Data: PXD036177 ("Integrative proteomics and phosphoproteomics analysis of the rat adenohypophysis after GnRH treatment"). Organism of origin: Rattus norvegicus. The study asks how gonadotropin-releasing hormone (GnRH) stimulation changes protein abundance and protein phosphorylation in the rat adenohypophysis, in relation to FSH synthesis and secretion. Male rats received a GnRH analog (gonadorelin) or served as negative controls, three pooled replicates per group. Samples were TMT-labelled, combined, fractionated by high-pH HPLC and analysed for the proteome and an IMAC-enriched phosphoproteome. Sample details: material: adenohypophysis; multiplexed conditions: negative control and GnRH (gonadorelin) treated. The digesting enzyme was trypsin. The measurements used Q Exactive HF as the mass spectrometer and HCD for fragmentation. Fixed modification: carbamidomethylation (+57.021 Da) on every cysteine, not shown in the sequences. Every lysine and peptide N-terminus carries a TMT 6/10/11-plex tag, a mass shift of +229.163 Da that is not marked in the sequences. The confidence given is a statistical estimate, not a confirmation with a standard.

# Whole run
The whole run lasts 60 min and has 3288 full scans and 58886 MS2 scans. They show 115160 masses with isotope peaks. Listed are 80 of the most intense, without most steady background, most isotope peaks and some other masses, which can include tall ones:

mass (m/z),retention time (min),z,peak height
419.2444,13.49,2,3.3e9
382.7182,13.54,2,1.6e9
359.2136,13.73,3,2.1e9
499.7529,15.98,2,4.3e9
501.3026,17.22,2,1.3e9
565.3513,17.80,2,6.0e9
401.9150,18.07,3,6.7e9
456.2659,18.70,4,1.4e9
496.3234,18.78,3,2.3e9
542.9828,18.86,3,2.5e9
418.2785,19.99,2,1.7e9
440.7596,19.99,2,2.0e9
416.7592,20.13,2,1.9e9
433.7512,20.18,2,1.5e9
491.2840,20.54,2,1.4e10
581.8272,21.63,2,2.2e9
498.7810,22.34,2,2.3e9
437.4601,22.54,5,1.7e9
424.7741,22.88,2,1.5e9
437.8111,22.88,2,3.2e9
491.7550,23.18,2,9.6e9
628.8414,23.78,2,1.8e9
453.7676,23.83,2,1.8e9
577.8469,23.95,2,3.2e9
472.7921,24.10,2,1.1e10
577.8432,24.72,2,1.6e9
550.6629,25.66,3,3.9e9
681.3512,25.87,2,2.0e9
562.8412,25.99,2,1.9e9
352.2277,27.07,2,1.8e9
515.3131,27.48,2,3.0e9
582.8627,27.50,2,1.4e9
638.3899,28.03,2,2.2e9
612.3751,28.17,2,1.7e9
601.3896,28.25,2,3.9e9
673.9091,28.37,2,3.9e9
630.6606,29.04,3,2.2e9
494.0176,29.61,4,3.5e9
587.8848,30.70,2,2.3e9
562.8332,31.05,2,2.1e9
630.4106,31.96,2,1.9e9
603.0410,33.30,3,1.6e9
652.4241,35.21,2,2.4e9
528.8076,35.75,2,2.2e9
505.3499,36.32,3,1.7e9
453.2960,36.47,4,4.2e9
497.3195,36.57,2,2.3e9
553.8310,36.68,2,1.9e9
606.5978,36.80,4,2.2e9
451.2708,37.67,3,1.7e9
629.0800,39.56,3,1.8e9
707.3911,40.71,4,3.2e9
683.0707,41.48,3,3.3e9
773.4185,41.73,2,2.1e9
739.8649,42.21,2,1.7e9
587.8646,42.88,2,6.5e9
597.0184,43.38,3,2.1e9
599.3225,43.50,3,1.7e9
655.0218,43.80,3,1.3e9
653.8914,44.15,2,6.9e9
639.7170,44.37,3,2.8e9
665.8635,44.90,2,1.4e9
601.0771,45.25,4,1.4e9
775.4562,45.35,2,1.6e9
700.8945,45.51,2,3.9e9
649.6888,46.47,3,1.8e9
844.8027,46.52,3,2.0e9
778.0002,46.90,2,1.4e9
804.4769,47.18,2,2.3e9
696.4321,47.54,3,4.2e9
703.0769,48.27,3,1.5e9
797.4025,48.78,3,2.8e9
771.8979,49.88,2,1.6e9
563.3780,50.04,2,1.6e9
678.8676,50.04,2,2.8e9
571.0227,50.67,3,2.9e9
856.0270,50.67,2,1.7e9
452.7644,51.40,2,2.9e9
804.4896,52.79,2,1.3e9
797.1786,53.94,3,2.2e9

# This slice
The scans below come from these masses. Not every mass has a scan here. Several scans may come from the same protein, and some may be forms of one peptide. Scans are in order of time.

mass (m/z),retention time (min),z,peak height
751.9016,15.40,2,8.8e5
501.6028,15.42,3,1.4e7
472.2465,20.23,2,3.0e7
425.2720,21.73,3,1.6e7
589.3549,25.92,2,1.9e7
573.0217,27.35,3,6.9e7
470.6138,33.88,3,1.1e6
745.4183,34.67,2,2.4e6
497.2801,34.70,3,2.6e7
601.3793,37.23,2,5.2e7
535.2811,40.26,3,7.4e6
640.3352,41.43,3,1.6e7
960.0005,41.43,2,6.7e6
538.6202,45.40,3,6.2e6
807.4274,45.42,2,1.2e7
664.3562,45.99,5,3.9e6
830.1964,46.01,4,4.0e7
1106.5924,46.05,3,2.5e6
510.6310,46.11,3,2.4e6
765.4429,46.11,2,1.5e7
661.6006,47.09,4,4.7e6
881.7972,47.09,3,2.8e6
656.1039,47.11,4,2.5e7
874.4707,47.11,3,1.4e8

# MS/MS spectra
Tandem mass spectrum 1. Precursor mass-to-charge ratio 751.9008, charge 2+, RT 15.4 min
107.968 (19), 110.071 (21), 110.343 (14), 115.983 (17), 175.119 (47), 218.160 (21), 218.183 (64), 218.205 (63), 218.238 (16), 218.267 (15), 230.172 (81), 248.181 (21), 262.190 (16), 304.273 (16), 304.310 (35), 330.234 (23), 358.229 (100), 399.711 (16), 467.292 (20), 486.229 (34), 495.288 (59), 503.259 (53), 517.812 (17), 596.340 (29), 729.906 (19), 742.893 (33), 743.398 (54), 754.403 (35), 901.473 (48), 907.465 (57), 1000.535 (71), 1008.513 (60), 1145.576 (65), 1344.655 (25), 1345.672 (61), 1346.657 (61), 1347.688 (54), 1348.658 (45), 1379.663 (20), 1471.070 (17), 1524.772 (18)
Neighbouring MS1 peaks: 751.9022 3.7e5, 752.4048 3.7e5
Peak annotations:
ion	m/z
b1+	358.229
tag ion	230.172
b7+	1000.535
y11+	1145.576
y10+	1008.513
b2+	495.288
y9+	907.465
prec-NH3++	743.398
y5+	503.259
b6+	901.473
y1+	175.119
b5+	754.403
y5-NH3+	486.229
prec-H2O++	742.893
b3+	596.340
a1+	330.234
H immonium	110.071
a2+	467.292
Shortlist: {"QHTSAFVPSSGR": "99%"}
Source protein: Probable E3 ubiquitin-protein ligase HERC4 (Herc4, Q5PQN1)

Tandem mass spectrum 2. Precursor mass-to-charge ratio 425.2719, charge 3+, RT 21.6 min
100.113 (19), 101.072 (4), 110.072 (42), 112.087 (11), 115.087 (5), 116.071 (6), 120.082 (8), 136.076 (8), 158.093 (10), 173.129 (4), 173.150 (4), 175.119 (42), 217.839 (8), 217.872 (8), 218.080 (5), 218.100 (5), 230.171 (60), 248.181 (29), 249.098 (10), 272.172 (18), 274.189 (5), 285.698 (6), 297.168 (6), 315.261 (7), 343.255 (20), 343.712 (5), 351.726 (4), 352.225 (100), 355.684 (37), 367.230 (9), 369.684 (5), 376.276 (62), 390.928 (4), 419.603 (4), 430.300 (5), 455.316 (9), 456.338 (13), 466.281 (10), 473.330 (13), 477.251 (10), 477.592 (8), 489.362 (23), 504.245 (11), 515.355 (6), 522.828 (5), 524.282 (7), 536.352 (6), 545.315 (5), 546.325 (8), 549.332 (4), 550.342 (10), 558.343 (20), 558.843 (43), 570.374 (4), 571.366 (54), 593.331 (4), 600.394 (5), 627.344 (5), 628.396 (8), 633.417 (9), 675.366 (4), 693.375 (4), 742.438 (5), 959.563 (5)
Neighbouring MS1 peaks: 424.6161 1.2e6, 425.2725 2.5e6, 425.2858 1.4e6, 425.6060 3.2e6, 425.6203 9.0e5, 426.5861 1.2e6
Peak annotations:
ion	m/z
y4++	352.225
tag ion	230.171
b3+	571.366
y1+	175.119
b1+	343.255
b2+	456.338
R-NH3 immonium	112.087
y1-NH3+	158.093
b6++	550.342
y6++	466.281
a1+	315.261
y2-NH3+	515.355
y4-NH3++	343.712
b5+	742.438
Shortlist: {"ILDGNKR": "98%"}
Source protein: Transportin 2 (Tnpo2, D3ZER6)

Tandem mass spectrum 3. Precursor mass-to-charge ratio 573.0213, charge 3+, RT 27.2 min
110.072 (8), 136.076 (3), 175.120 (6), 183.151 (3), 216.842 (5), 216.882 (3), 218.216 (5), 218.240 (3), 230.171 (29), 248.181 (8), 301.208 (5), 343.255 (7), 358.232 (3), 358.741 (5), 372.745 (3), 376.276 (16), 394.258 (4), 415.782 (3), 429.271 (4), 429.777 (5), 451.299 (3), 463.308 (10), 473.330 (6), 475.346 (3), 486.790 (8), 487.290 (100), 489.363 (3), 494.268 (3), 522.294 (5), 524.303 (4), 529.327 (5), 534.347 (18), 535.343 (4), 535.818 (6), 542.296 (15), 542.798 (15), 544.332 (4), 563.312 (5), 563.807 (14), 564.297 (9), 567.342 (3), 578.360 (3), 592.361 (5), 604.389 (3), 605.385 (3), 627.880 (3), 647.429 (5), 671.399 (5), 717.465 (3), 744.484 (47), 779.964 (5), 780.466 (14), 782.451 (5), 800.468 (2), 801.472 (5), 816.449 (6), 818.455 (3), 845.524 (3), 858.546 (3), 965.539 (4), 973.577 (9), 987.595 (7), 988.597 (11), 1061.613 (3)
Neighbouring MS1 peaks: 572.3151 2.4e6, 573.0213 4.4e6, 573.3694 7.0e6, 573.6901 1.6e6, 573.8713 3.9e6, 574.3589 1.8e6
Peak annotations:
ion	m/z
b5++	487.290
y5+	744.484
tag ion	230.171
y3+	534.347
y1+	376.276
y2+	463.308
b5+	973.577
b6++	535.818
b7++	592.361
y4+	647.429
b2++	358.741
b9++	671.399
b4++	429.777
b3++	394.258
b8++	627.880
prec-NH3+++	567.342
y5++	372.745
b4+	858.546
Shortlist: {"KEAADPLASK": "99%"}
Source protein: Coatomer subunit beta (Copb1, P23514)

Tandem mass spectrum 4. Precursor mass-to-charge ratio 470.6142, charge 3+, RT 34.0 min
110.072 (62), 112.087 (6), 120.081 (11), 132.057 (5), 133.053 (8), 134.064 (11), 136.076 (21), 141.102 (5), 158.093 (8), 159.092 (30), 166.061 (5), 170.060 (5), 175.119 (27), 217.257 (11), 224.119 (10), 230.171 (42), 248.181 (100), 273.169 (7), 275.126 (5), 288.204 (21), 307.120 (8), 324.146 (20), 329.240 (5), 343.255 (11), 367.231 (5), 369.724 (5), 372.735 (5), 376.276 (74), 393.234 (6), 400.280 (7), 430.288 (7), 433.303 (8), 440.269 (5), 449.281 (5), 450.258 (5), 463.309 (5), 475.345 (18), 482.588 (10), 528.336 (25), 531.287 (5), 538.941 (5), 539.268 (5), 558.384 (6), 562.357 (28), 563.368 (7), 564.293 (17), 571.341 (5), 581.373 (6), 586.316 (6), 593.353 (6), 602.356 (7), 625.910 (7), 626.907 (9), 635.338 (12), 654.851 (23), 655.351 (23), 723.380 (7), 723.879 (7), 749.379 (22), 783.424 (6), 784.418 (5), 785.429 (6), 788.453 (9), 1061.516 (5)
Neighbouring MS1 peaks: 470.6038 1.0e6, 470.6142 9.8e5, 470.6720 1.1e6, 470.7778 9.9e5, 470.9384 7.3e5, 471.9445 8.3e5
Peak annotations:
ion	m/z
y1+	376.276
tag ion	230.171
b3+	528.336
Y immonium	136.076
y2+	475.345
b1+	343.255
b5+	788.453
y3-CH4SO+	558.384
prec-CH4SO+++	449.281
Shortlist: {"LQGPYM[Oxidation]VK": "99%"}
Source protein: Elongator complex protein 3 (Elp3, D4ACM1)

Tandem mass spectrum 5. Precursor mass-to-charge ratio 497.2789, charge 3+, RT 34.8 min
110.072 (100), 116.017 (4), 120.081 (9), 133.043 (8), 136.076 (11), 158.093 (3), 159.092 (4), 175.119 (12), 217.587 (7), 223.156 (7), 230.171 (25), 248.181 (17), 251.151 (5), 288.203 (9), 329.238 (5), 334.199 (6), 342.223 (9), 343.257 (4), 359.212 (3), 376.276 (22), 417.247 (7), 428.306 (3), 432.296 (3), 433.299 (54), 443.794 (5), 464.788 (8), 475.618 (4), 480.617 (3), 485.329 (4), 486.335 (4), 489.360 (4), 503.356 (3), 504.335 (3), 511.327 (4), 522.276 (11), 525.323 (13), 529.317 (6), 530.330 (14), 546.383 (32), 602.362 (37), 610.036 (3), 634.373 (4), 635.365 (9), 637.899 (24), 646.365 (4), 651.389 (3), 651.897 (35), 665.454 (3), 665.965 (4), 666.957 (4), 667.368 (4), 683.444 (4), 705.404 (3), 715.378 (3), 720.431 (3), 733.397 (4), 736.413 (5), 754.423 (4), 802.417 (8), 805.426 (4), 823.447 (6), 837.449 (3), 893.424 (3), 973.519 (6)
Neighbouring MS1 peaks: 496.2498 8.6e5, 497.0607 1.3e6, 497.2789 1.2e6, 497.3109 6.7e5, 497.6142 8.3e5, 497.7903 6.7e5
Peak annotations:
ion	m/z
H immonium	110.072
tag ion	230.171
y4+	530.330
y1+	175.119
Y immonium	136.076
b2+	522.276
b3+	635.365
y2+	288.203
y3+	417.247
y5++	334.199
b5+	823.447
b4+	736.413
b5-H2O+	805.426
y6+	754.423
y1-NH3+	158.093
b1+	359.212
Shortlist: {"EYLTSHLEIR": "99%"}
Source protein: Nck-associated protein 1 (Nckap1, P55161)

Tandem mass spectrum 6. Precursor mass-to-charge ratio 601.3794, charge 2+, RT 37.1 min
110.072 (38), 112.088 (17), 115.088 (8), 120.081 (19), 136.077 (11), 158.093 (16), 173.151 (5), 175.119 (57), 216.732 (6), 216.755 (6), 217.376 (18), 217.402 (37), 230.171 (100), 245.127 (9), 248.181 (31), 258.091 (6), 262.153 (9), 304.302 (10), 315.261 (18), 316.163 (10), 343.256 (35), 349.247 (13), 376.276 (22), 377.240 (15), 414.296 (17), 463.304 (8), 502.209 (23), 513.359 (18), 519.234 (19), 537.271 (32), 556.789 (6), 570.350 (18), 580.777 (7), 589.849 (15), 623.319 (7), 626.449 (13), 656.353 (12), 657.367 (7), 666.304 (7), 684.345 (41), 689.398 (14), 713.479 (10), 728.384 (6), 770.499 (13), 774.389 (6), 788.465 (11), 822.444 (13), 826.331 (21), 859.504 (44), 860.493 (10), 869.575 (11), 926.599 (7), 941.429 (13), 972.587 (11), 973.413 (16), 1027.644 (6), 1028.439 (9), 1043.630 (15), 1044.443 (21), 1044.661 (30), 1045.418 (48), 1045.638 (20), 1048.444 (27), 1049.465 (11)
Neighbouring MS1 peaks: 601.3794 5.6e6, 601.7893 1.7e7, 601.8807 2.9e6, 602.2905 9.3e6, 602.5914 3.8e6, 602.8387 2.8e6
Peak annotations:
ion	m/z
tag ion	230.171
y1+	175.119
y9+	859.504
b1+	343.256
a1+	315.261
b3+	513.359
b2+	414.296
R-NH3 immonium	112.088
y1-NH3+	158.093
y7+	689.398
b6+	770.499
b4+	626.449
b7+	869.575
y8+	788.465
y3-NH3+	316.163
b5+	713.479
b8+	926.599
b9+	1027.644
Shortlist: {"IAVISGVGTR": "99%"}
Source protein: Elongator complex protein 3 (Elp3, D4ACM1)
Probably co-isolated: FCFPCSR (2+, m/z 601.79): y2+ 262.153, y4+ 519.234, b2+ 537.271, y5+ 666.304, b3+ 684.345, b5+ 941.429

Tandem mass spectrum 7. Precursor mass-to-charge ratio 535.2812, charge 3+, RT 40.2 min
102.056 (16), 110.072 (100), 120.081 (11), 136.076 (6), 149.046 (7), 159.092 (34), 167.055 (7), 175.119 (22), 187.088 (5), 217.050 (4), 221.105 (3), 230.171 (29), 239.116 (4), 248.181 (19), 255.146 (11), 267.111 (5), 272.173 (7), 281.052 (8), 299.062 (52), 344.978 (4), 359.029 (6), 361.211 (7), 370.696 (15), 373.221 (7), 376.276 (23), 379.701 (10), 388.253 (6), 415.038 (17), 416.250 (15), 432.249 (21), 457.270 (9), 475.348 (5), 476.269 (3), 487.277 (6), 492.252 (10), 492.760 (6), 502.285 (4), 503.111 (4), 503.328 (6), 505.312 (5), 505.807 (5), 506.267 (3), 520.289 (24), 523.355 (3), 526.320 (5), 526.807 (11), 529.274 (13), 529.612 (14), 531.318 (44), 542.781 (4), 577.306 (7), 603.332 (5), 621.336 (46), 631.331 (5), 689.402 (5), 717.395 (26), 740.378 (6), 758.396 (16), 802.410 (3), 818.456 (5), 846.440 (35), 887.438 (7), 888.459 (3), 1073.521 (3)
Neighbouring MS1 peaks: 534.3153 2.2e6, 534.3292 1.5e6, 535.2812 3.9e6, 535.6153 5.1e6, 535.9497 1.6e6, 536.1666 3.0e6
Peak annotations:
ion	m/z
H immonium	110.072
y5+	621.336
b3+	531.318
b5+	846.440
W immonium	159.092
tag ion	230.171
b4+	717.395
y4+	520.289
y1+	175.119
b2+	432.249
E immonium	102.056
y6+	758.396
y6-H2O++	370.696
prec-H2O+++ isotope	529.612
prec-H2O+++	529.274
y2-NH3+	255.146
F immonium	120.081
b6++	492.252
y6++	379.701
y3+	373.221
y7+	887.438
b1+	361.211
y2+	272.173
y6-H2O+	740.378
a4+	689.402
y5-H2O+	603.332
internal EH	267.111
b7++	542.781
internal HT	239.116
internal HT-H2O	221.105
y8+	1073.521
Shortlist: {"MAVWEHTFTPR": "99%"}
Source protein: Nck-associated protein 1 (Nckap1, P55161)

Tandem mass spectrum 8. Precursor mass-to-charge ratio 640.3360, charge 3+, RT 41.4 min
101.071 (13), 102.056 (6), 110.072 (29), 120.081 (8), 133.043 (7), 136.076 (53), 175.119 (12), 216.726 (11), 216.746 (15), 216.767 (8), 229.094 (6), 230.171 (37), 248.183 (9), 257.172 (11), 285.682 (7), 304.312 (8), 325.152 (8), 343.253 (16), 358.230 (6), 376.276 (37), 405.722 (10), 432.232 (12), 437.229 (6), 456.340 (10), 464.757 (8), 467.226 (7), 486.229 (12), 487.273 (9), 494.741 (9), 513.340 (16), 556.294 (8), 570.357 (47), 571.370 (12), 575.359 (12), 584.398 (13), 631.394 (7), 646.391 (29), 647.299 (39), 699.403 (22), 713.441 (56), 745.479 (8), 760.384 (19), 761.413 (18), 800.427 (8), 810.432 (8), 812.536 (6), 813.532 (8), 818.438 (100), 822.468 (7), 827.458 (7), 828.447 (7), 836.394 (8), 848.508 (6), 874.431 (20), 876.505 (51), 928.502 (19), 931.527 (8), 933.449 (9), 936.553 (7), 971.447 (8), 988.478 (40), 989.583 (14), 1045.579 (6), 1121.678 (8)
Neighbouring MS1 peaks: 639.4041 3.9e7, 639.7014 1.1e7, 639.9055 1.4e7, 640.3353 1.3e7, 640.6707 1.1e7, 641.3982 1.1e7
Peak annotations:
ion	m/z
y8+	818.438
b6+	988.478
b3+	647.299
tag ion	230.171
y6+	646.391
b5+	874.431
b4+	760.384
y7+	761.413
Q immonium	101.071
y5+	575.359
y1+	175.119
b2+	487.273
b6-NH3+	971.447
y8-H2O+	800.427
y9+	931.527
C(cam) immonium	133.043
b1+	358.230
y10+	1045.579
E immonium	102.056
Shortlist: {"QECLNNIGDASSLIR": "99%"}
Source protein: Transportin 2 (Tnpo2, D3ZER6)
Probably co-isolated: ILQEYITQEGHK (3+, m/z 639.70): y1+ 376.276, b2+ 456.340, y2+ 513.340, y3+ 570.357, b3+ 584.398, y4+ 699.403, b4+ 713.441, y5+ 827.458, b5+ 876.505

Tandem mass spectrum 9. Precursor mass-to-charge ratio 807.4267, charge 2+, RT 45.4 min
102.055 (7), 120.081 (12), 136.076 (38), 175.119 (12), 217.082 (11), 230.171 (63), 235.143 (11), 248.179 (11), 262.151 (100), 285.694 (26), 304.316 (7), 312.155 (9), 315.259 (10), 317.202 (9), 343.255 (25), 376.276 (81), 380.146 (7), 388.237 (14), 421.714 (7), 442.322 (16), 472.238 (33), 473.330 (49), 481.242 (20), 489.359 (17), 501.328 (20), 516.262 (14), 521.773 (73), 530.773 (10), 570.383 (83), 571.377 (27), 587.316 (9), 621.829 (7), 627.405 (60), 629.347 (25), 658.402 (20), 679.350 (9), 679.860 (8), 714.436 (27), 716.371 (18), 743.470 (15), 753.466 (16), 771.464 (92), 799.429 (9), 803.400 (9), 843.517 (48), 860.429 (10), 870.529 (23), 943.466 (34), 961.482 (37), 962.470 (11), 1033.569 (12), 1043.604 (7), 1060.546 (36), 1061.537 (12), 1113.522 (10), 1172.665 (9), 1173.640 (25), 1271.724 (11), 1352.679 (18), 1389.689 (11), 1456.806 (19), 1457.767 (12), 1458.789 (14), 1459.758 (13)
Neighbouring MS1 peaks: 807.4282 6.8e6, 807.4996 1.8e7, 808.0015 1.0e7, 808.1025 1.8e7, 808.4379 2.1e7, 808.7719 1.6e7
Peak annotations:
ion	m/z
y2+	262.151
tag ion	230.171
a3+	473.330
Y immonium	136.076
b3+	501.328
b10+	1352.679
b2+	388.237
y1+	175.119
y9+	1113.522
b1+	317.202
E immonium	102.055
Shortlist: {"SAIIETYVMDSR": "90%"}
Source protein: GRIP1-associated protein 1 (Gripap1, Q9JHZ4)

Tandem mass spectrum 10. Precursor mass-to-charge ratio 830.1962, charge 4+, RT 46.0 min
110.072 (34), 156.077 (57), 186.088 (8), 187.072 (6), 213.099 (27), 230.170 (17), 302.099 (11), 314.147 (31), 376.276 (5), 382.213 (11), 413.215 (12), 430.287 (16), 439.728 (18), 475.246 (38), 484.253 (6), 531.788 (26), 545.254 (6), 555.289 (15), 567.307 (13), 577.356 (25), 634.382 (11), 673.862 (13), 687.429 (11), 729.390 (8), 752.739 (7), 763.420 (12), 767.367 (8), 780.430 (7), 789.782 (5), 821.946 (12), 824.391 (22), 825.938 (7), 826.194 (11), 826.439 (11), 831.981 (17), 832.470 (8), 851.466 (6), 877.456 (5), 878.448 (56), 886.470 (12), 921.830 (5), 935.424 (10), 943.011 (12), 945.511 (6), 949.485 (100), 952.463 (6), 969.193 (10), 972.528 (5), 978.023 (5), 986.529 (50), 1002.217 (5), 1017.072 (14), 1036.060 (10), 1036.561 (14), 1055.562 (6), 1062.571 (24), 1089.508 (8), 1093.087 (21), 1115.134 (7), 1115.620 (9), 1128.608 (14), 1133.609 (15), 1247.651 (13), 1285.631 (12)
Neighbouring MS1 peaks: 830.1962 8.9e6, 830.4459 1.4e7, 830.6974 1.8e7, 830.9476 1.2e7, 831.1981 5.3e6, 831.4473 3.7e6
Peak annotations:
ion	m/z
b7+	949.485
y1+	156.077
b6+	878.448
y17++	986.529
H immonium	110.072
y3+	314.147
y2+	213.099
b3+	577.356
b8+	1062.571
y9+	824.391
y19++	1093.087
tag ion	230.170
b2+	430.287
y6+	555.289
b9+	1133.609
y20++	1128.608
y18++ isotope	1036.561
b15++	1017.072
b10+	1247.651
b5+	763.420
y4+	413.215
y14++	821.946
y15++	886.470
y13+	1285.631
y16++	943.011
internal SIEK	687.429
prec-NH3++++ 2nd isotope	826.439
prec-NH3++++ isotope	826.194
internal GED	302.099
b4+	634.382
b24+++	969.193
y10-NH3+	935.424
y18++	1036.060
y8+	767.367
y11+	1089.508
internal AN	186.088
prec-NH3++++	825.938
b17++	1115.134
y20+++	752.739
b23+++	945.511
y11++	545.254
y5+	484.253
internal GE	187.072
y17-NH3++	978.023
b22+++	921.830
b25+++	1002.217
Shortlist: {"SIFGEDALANVSIEKPVHQGPDAAVTGH": "99%"}
Source protein: Coatomer subunit beta (Copb1, P23514)

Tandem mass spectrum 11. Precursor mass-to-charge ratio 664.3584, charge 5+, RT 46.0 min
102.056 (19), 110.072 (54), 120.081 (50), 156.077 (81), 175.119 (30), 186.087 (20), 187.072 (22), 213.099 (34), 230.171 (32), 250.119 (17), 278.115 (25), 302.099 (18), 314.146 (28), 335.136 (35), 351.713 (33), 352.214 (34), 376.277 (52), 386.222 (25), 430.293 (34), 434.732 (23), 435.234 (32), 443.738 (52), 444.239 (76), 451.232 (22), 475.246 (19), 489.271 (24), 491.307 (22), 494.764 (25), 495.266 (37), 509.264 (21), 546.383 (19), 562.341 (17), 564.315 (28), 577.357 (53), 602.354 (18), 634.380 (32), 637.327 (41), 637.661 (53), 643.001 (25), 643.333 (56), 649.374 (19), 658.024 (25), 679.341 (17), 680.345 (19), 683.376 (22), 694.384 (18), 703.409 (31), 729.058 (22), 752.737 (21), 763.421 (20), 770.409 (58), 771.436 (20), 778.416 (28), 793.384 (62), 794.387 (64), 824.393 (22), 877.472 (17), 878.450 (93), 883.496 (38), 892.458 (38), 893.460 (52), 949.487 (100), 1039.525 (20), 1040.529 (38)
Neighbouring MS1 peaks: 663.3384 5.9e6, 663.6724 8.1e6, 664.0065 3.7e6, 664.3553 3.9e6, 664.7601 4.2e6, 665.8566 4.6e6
Same neutral mass as scan 10, in a different charge state and at about the same time. Shared peaks include scan 10's b5+, b6+, b7+, y1+, y2+, y3+, y9+ and y20+++.
Peak annotations:
ion	m/z
b7+	949.487
b6+	878.450
y1+	156.077
H immonium	110.072
b3+	577.357
F immonium	120.081
b21+++	883.496
y2+	213.099
b2+	430.293
tag ion	230.171
b4+	634.380
y3+	314.146
y17+++	658.024
y9+	824.393
y19+++	729.058
y20+++	752.737
b5+	763.421
E immonium	102.056
internal GED	302.099
y15-H2O++	877.472
Shortlist: {"SIFGEDALANVSIEKPVHQGPDAAVTGH": "99%"}
Source protein: Coatomer subunit beta (Copb1, P23514)

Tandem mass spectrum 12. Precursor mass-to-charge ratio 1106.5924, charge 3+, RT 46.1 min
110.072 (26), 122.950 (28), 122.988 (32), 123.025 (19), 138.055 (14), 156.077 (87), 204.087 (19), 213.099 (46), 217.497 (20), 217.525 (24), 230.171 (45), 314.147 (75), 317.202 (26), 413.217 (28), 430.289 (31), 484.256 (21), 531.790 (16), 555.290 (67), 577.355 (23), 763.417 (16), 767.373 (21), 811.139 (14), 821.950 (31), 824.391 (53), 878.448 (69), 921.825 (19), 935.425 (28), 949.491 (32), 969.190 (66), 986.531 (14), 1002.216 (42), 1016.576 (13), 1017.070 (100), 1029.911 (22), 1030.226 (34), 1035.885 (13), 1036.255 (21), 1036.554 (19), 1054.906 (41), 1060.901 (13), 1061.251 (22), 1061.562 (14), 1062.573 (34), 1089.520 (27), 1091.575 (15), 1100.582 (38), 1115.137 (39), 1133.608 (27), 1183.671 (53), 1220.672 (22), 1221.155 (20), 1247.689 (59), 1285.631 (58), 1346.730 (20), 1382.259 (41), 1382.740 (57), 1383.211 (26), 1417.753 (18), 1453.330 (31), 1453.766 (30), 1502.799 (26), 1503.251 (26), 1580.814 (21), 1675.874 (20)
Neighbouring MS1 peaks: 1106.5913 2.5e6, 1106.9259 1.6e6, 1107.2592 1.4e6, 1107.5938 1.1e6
Same neutral mass as scan 11, in a different charge state and at about the same time. The peaks in common include that scan's b3+, b5+, b6+, b7+, y1+, y2+, y3+ and y9+.
Peak annotations:
ion	m/z
b15++	1017.070
y1+	156.077
y3+	314.147
b6+	878.448
y6+	555.290
b19++	1247.689
y13+	1285.631
y9+	824.391
b18++	1183.671
y2+	213.099
tag ion	230.171
b22++	1382.259
b17++	1115.137
prec-H2O+++	1100.582
b8+	1062.573
b7+	949.491
y14++	821.950
b2+	430.289
y4+	413.217
y10-NH3+	935.425
b9+	1133.608
y11+	1089.520
b1+	317.202
H immonium	110.072
b25++	1502.799
b3+	577.355
y22++	1220.672
y8+	767.373
y5+	484.256
b11+	1346.730
b14+	1675.874
b23++	1417.753
b5+	763.417
y17++	986.531
Shortlist: {"SIFGEDALANVSIEKPVHQGPDAAVTGH": "99%"}
Source protein: Coatomer subunit beta (Copb1, P23514)

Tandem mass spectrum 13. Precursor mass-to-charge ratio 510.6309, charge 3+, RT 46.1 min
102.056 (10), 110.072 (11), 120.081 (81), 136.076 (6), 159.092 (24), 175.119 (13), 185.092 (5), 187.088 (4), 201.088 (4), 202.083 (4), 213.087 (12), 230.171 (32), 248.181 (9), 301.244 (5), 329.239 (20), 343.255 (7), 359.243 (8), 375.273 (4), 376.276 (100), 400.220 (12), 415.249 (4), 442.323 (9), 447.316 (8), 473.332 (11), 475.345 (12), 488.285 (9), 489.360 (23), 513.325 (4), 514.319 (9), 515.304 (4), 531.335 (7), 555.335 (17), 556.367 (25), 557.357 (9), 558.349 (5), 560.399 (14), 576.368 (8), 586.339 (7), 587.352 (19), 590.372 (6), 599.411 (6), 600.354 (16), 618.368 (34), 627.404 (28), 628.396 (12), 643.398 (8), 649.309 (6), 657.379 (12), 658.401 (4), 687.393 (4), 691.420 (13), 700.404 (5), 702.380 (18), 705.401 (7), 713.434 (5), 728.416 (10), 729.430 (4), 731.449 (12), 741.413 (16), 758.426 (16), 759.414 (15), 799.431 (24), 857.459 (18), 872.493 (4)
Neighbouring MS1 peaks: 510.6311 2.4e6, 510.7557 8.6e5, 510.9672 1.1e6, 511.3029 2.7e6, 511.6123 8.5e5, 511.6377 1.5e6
Peak annotations:
ion	m/z
b4+	618.368
tag ion	230.171
y7+	799.431
y5+	587.352
y6+	702.380
b4-H2O+	600.354
y1+	175.119
y7++	400.220
b5+	731.449
E immonium	102.056
y4+	488.285
y3+	359.243
b3+	531.335
b1+	343.255
a4+	590.372
b3-H2O+	513.325
Shortlist: {"LTSSLPDVEALR": "99%"}
Source protein: Probable E3 ubiquitin-protein ligase HERC4 (Herc4, Q5PQN1)

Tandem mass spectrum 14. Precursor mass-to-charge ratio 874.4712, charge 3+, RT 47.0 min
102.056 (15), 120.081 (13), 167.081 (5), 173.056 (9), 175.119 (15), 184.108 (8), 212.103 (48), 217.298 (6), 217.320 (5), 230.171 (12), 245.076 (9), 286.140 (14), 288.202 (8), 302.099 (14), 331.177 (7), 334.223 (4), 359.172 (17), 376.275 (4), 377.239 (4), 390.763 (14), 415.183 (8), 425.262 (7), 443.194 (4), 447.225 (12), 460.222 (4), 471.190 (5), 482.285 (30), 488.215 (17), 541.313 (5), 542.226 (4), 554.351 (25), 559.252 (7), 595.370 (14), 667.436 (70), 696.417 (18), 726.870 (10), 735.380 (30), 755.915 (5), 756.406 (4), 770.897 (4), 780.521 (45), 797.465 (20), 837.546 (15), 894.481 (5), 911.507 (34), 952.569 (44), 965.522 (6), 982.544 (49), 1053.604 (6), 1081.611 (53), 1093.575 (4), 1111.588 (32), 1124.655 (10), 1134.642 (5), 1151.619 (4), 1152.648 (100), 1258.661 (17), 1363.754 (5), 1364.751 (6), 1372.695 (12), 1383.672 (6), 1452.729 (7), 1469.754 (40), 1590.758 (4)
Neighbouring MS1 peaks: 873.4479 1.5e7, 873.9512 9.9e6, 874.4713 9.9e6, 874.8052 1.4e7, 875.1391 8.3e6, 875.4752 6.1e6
Peak annotations:
ion	m/z
b10+	1152.648
b5+	667.436
b9+	1081.611
y9+	982.544
internal PN	212.103
b6+	780.521
b8+	952.569
y13+	1469.754
y8+	911.507
y10+	1111.588
y13++	735.380
y4+	482.285
b4+	554.351
y7+	797.465
y6+	696.417
internal PNFE	488.215
internal PNF	359.172
y11+	1258.661
b7+	837.546
E immonium	102.056
y1+	175.119
internal LGD	286.140
internal GDE	302.099
y5+	595.370
F immonium	120.081
tag ion	230.171
y12+	1372.695
a10+	1124.655
y13-NH3++	726.870
internal GD	173.056
internal DE	245.076
internal PN-CO	184.108
y2+	288.202
internal LGDE	415.183
y3+	425.262
y13-NH3+	1452.729
internal PNFEA	559.252
y9-NH3+	965.522
b12+ isotope	1364.751
b12+	1363.754
b10-H2O+	1134.642
y8-NH3+	894.481
y10-H2O+	1093.575
y14++	770.897
Shortlist: {"PGGLLLGDEAPNFEANTTIGHIR": "99%"}
Source protein: Peroxiredoxin-6 (Prdx6, O35244)

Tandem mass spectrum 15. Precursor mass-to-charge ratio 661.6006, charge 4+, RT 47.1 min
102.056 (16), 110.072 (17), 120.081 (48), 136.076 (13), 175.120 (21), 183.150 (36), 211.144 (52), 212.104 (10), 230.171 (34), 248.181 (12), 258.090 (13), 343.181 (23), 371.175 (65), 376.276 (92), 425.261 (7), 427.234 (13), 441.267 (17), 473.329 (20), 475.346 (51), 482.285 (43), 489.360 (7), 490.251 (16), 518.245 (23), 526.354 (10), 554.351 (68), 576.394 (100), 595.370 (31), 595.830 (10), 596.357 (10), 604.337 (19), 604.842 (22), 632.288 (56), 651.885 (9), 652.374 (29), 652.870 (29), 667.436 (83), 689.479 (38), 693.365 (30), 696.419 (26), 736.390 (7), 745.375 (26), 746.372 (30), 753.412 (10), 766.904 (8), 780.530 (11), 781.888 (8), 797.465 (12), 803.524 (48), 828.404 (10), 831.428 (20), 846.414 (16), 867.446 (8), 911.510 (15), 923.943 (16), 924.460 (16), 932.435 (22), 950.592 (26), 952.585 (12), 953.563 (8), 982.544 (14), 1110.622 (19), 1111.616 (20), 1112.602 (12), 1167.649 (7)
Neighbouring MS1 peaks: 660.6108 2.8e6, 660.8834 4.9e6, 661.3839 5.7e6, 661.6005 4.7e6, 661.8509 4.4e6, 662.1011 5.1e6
Compared with scan 14, this peptide measures about 21.98 Da heavier. Shared peaks include that scan's y1+, y3+, y4+, y5+, y6+, y7+, y8+ and y9+. Moved by the same mass, divided by the ion's charge: scan 14's y13++ to 746.372, y14++ to 781.888.
Peak annotations:
ion	m/z
b5+	667.436
b4+	554.351
F immonium	120.081
y4+	482.285
tag ion	230.171
y5+	595.370
y13++	746.372
y6+	696.419
y17++	932.435
y1+	175.120
H immonium	110.072
b3+	441.267
E immonium	102.056
y15++	846.414
y8+	911.510
y9+	982.544
y7+	797.465
a4+	526.354
y14++	781.888
y3+	425.261
Shortlist: {"PGGLLLGDEAPNFEANTTIGHIR with a sodium ion in place of a proton (+21.982 Da) (unlocalised)": "90%"}
Source protein: Peroxiredoxin-6 (Prdx6, O35244)

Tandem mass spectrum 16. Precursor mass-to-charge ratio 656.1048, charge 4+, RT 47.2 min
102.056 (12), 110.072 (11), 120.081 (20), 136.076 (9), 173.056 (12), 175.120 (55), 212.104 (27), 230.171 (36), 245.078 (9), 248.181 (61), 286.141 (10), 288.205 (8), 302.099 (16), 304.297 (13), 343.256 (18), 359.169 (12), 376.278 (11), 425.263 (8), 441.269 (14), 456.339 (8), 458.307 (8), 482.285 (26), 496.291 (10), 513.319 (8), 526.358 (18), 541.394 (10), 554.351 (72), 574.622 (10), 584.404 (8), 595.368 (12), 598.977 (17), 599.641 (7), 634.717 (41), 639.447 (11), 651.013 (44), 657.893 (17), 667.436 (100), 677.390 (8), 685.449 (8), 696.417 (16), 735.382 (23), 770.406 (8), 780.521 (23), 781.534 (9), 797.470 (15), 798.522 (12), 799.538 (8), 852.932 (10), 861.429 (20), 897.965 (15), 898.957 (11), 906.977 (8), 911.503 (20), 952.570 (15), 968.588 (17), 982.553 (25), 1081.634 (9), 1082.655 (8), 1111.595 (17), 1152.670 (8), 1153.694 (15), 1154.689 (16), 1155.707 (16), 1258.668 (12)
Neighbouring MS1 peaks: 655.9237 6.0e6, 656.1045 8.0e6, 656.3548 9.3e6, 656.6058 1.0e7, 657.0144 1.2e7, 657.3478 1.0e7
The same neutral mass as scan 14, at another charge and at about the same time. Shared peaks include scan 14's y5+, y6+, y7+, y8+, y9+, y10+, y11+ and y13++.
Peak annotations:
ion	m/z
b5+	667.436
b4+	554.351
y1+	175.120
tag ion	230.171
internal PN	212.104
y4+	482.285
y9+	982.553
b6+	780.521
y13++	735.382
F immonium	120.081
y8+	911.503
a4+	526.358
y10+	1111.595
y6+	696.417
internal GDE	302.099
b8+	952.570
y7+	797.470
b3+	441.269
internal GD	173.056
y11+	1258.668
y5+	595.368
E immonium	102.056
H immonium	110.072
internal LGD	286.141
internal DE	245.078
y2+	288.205
y3+	425.263
Shortlist: {"PGGLLLGDEAPNFEANTTIGHIR": "99%"}
Source protein: Peroxiredoxin-6 (Prdx6, O35244)

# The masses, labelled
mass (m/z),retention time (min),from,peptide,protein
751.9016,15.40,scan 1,QHTSAFVPSSGR,Herc4
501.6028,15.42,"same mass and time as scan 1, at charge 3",QHTSAFVPSSGR,Herc4
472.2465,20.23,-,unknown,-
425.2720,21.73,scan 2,ILDGNKR,Tnpo2
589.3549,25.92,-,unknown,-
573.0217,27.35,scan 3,KEAADPLASK,Copb1
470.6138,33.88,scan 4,LQGPYM[Oxidation]VK,Elp3
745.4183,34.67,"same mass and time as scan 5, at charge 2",EYLTSHLEIR,Nckap1
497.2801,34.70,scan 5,EYLTSHLEIR,Nckap1
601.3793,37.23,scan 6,IAVISGVGTR,Elp3
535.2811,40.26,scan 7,MAVWEHTFTPR,Nckap1
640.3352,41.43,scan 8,QECLNNIGDASSLIR,Tnpo2
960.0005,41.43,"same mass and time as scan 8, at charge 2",QECLNNIGDASSLIR,Tnpo2
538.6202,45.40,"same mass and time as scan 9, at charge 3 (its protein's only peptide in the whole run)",SAIIETYVMDSR,Gripap1 (rests on one peptide)
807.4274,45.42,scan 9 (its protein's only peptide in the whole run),SAIIETYVMDSR,Gripap1 (rests on one peptide)
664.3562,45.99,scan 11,SIFGEDALANVSIEKPVHQGPDAAVTGH,Copb1
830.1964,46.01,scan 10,SIFGEDALANVSIEKPVHQGPDAAVTGH,Copb1
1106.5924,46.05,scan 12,SIFGEDALANVSIEKPVHQGPDAAVTGH,Copb1
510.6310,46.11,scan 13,LTSSLPDVEALR,Herc4
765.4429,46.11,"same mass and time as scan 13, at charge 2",LTSSLPDVEALR,Herc4
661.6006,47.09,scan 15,"PGGLLLGDEAPNFEANTTIGHIR plus a sodium ion in place of a proton (+21.982 Da), site not determined",Prdx6
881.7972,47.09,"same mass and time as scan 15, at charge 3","PGGLLLGDEAPNFEANTTIGHIR and a sodium ion in place of a proton (+21.982 Da), position not fixed by the fragments",Prdx6
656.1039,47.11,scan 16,PGGLLLGDEAPNFEANTTIGHIR,Prdx6
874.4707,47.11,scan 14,PGGLLLGDEAPNFEANTTIGHIR,Prdx6

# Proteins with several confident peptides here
- Scans 1 and 13: 2 peptides of Probable E3 ubiquitin-protein ligase HERC4 (Herc4, Q5PQN1). These scans cover residues 304-315 and 494-505 of its 1057 residues.
- Scans 2 and 8: 2 peptides of Transportin 2 (Tnpo2, D3ZER6). These scans cover residues 91-105 and 486-492 of its 913 residues.
- Scans 3, 10, 11 and 12: 2 peptides of Coatomer subunit beta (Copb1, P23514). These scans cover residues 703-712 and 899-926 of its 953 residues.
- Scans 4 and 6: 2 peptides of Elongator complex protein 3 (Elp3, D4ACM1). These scans cover residues 525-534 and 544-551 of its 554 residues.
- Scans 5 and 7: 2 peptides of Nck-associated protein 1 (Nckap1, P55161). These scans cover residues 695-715 of its 1128 residues.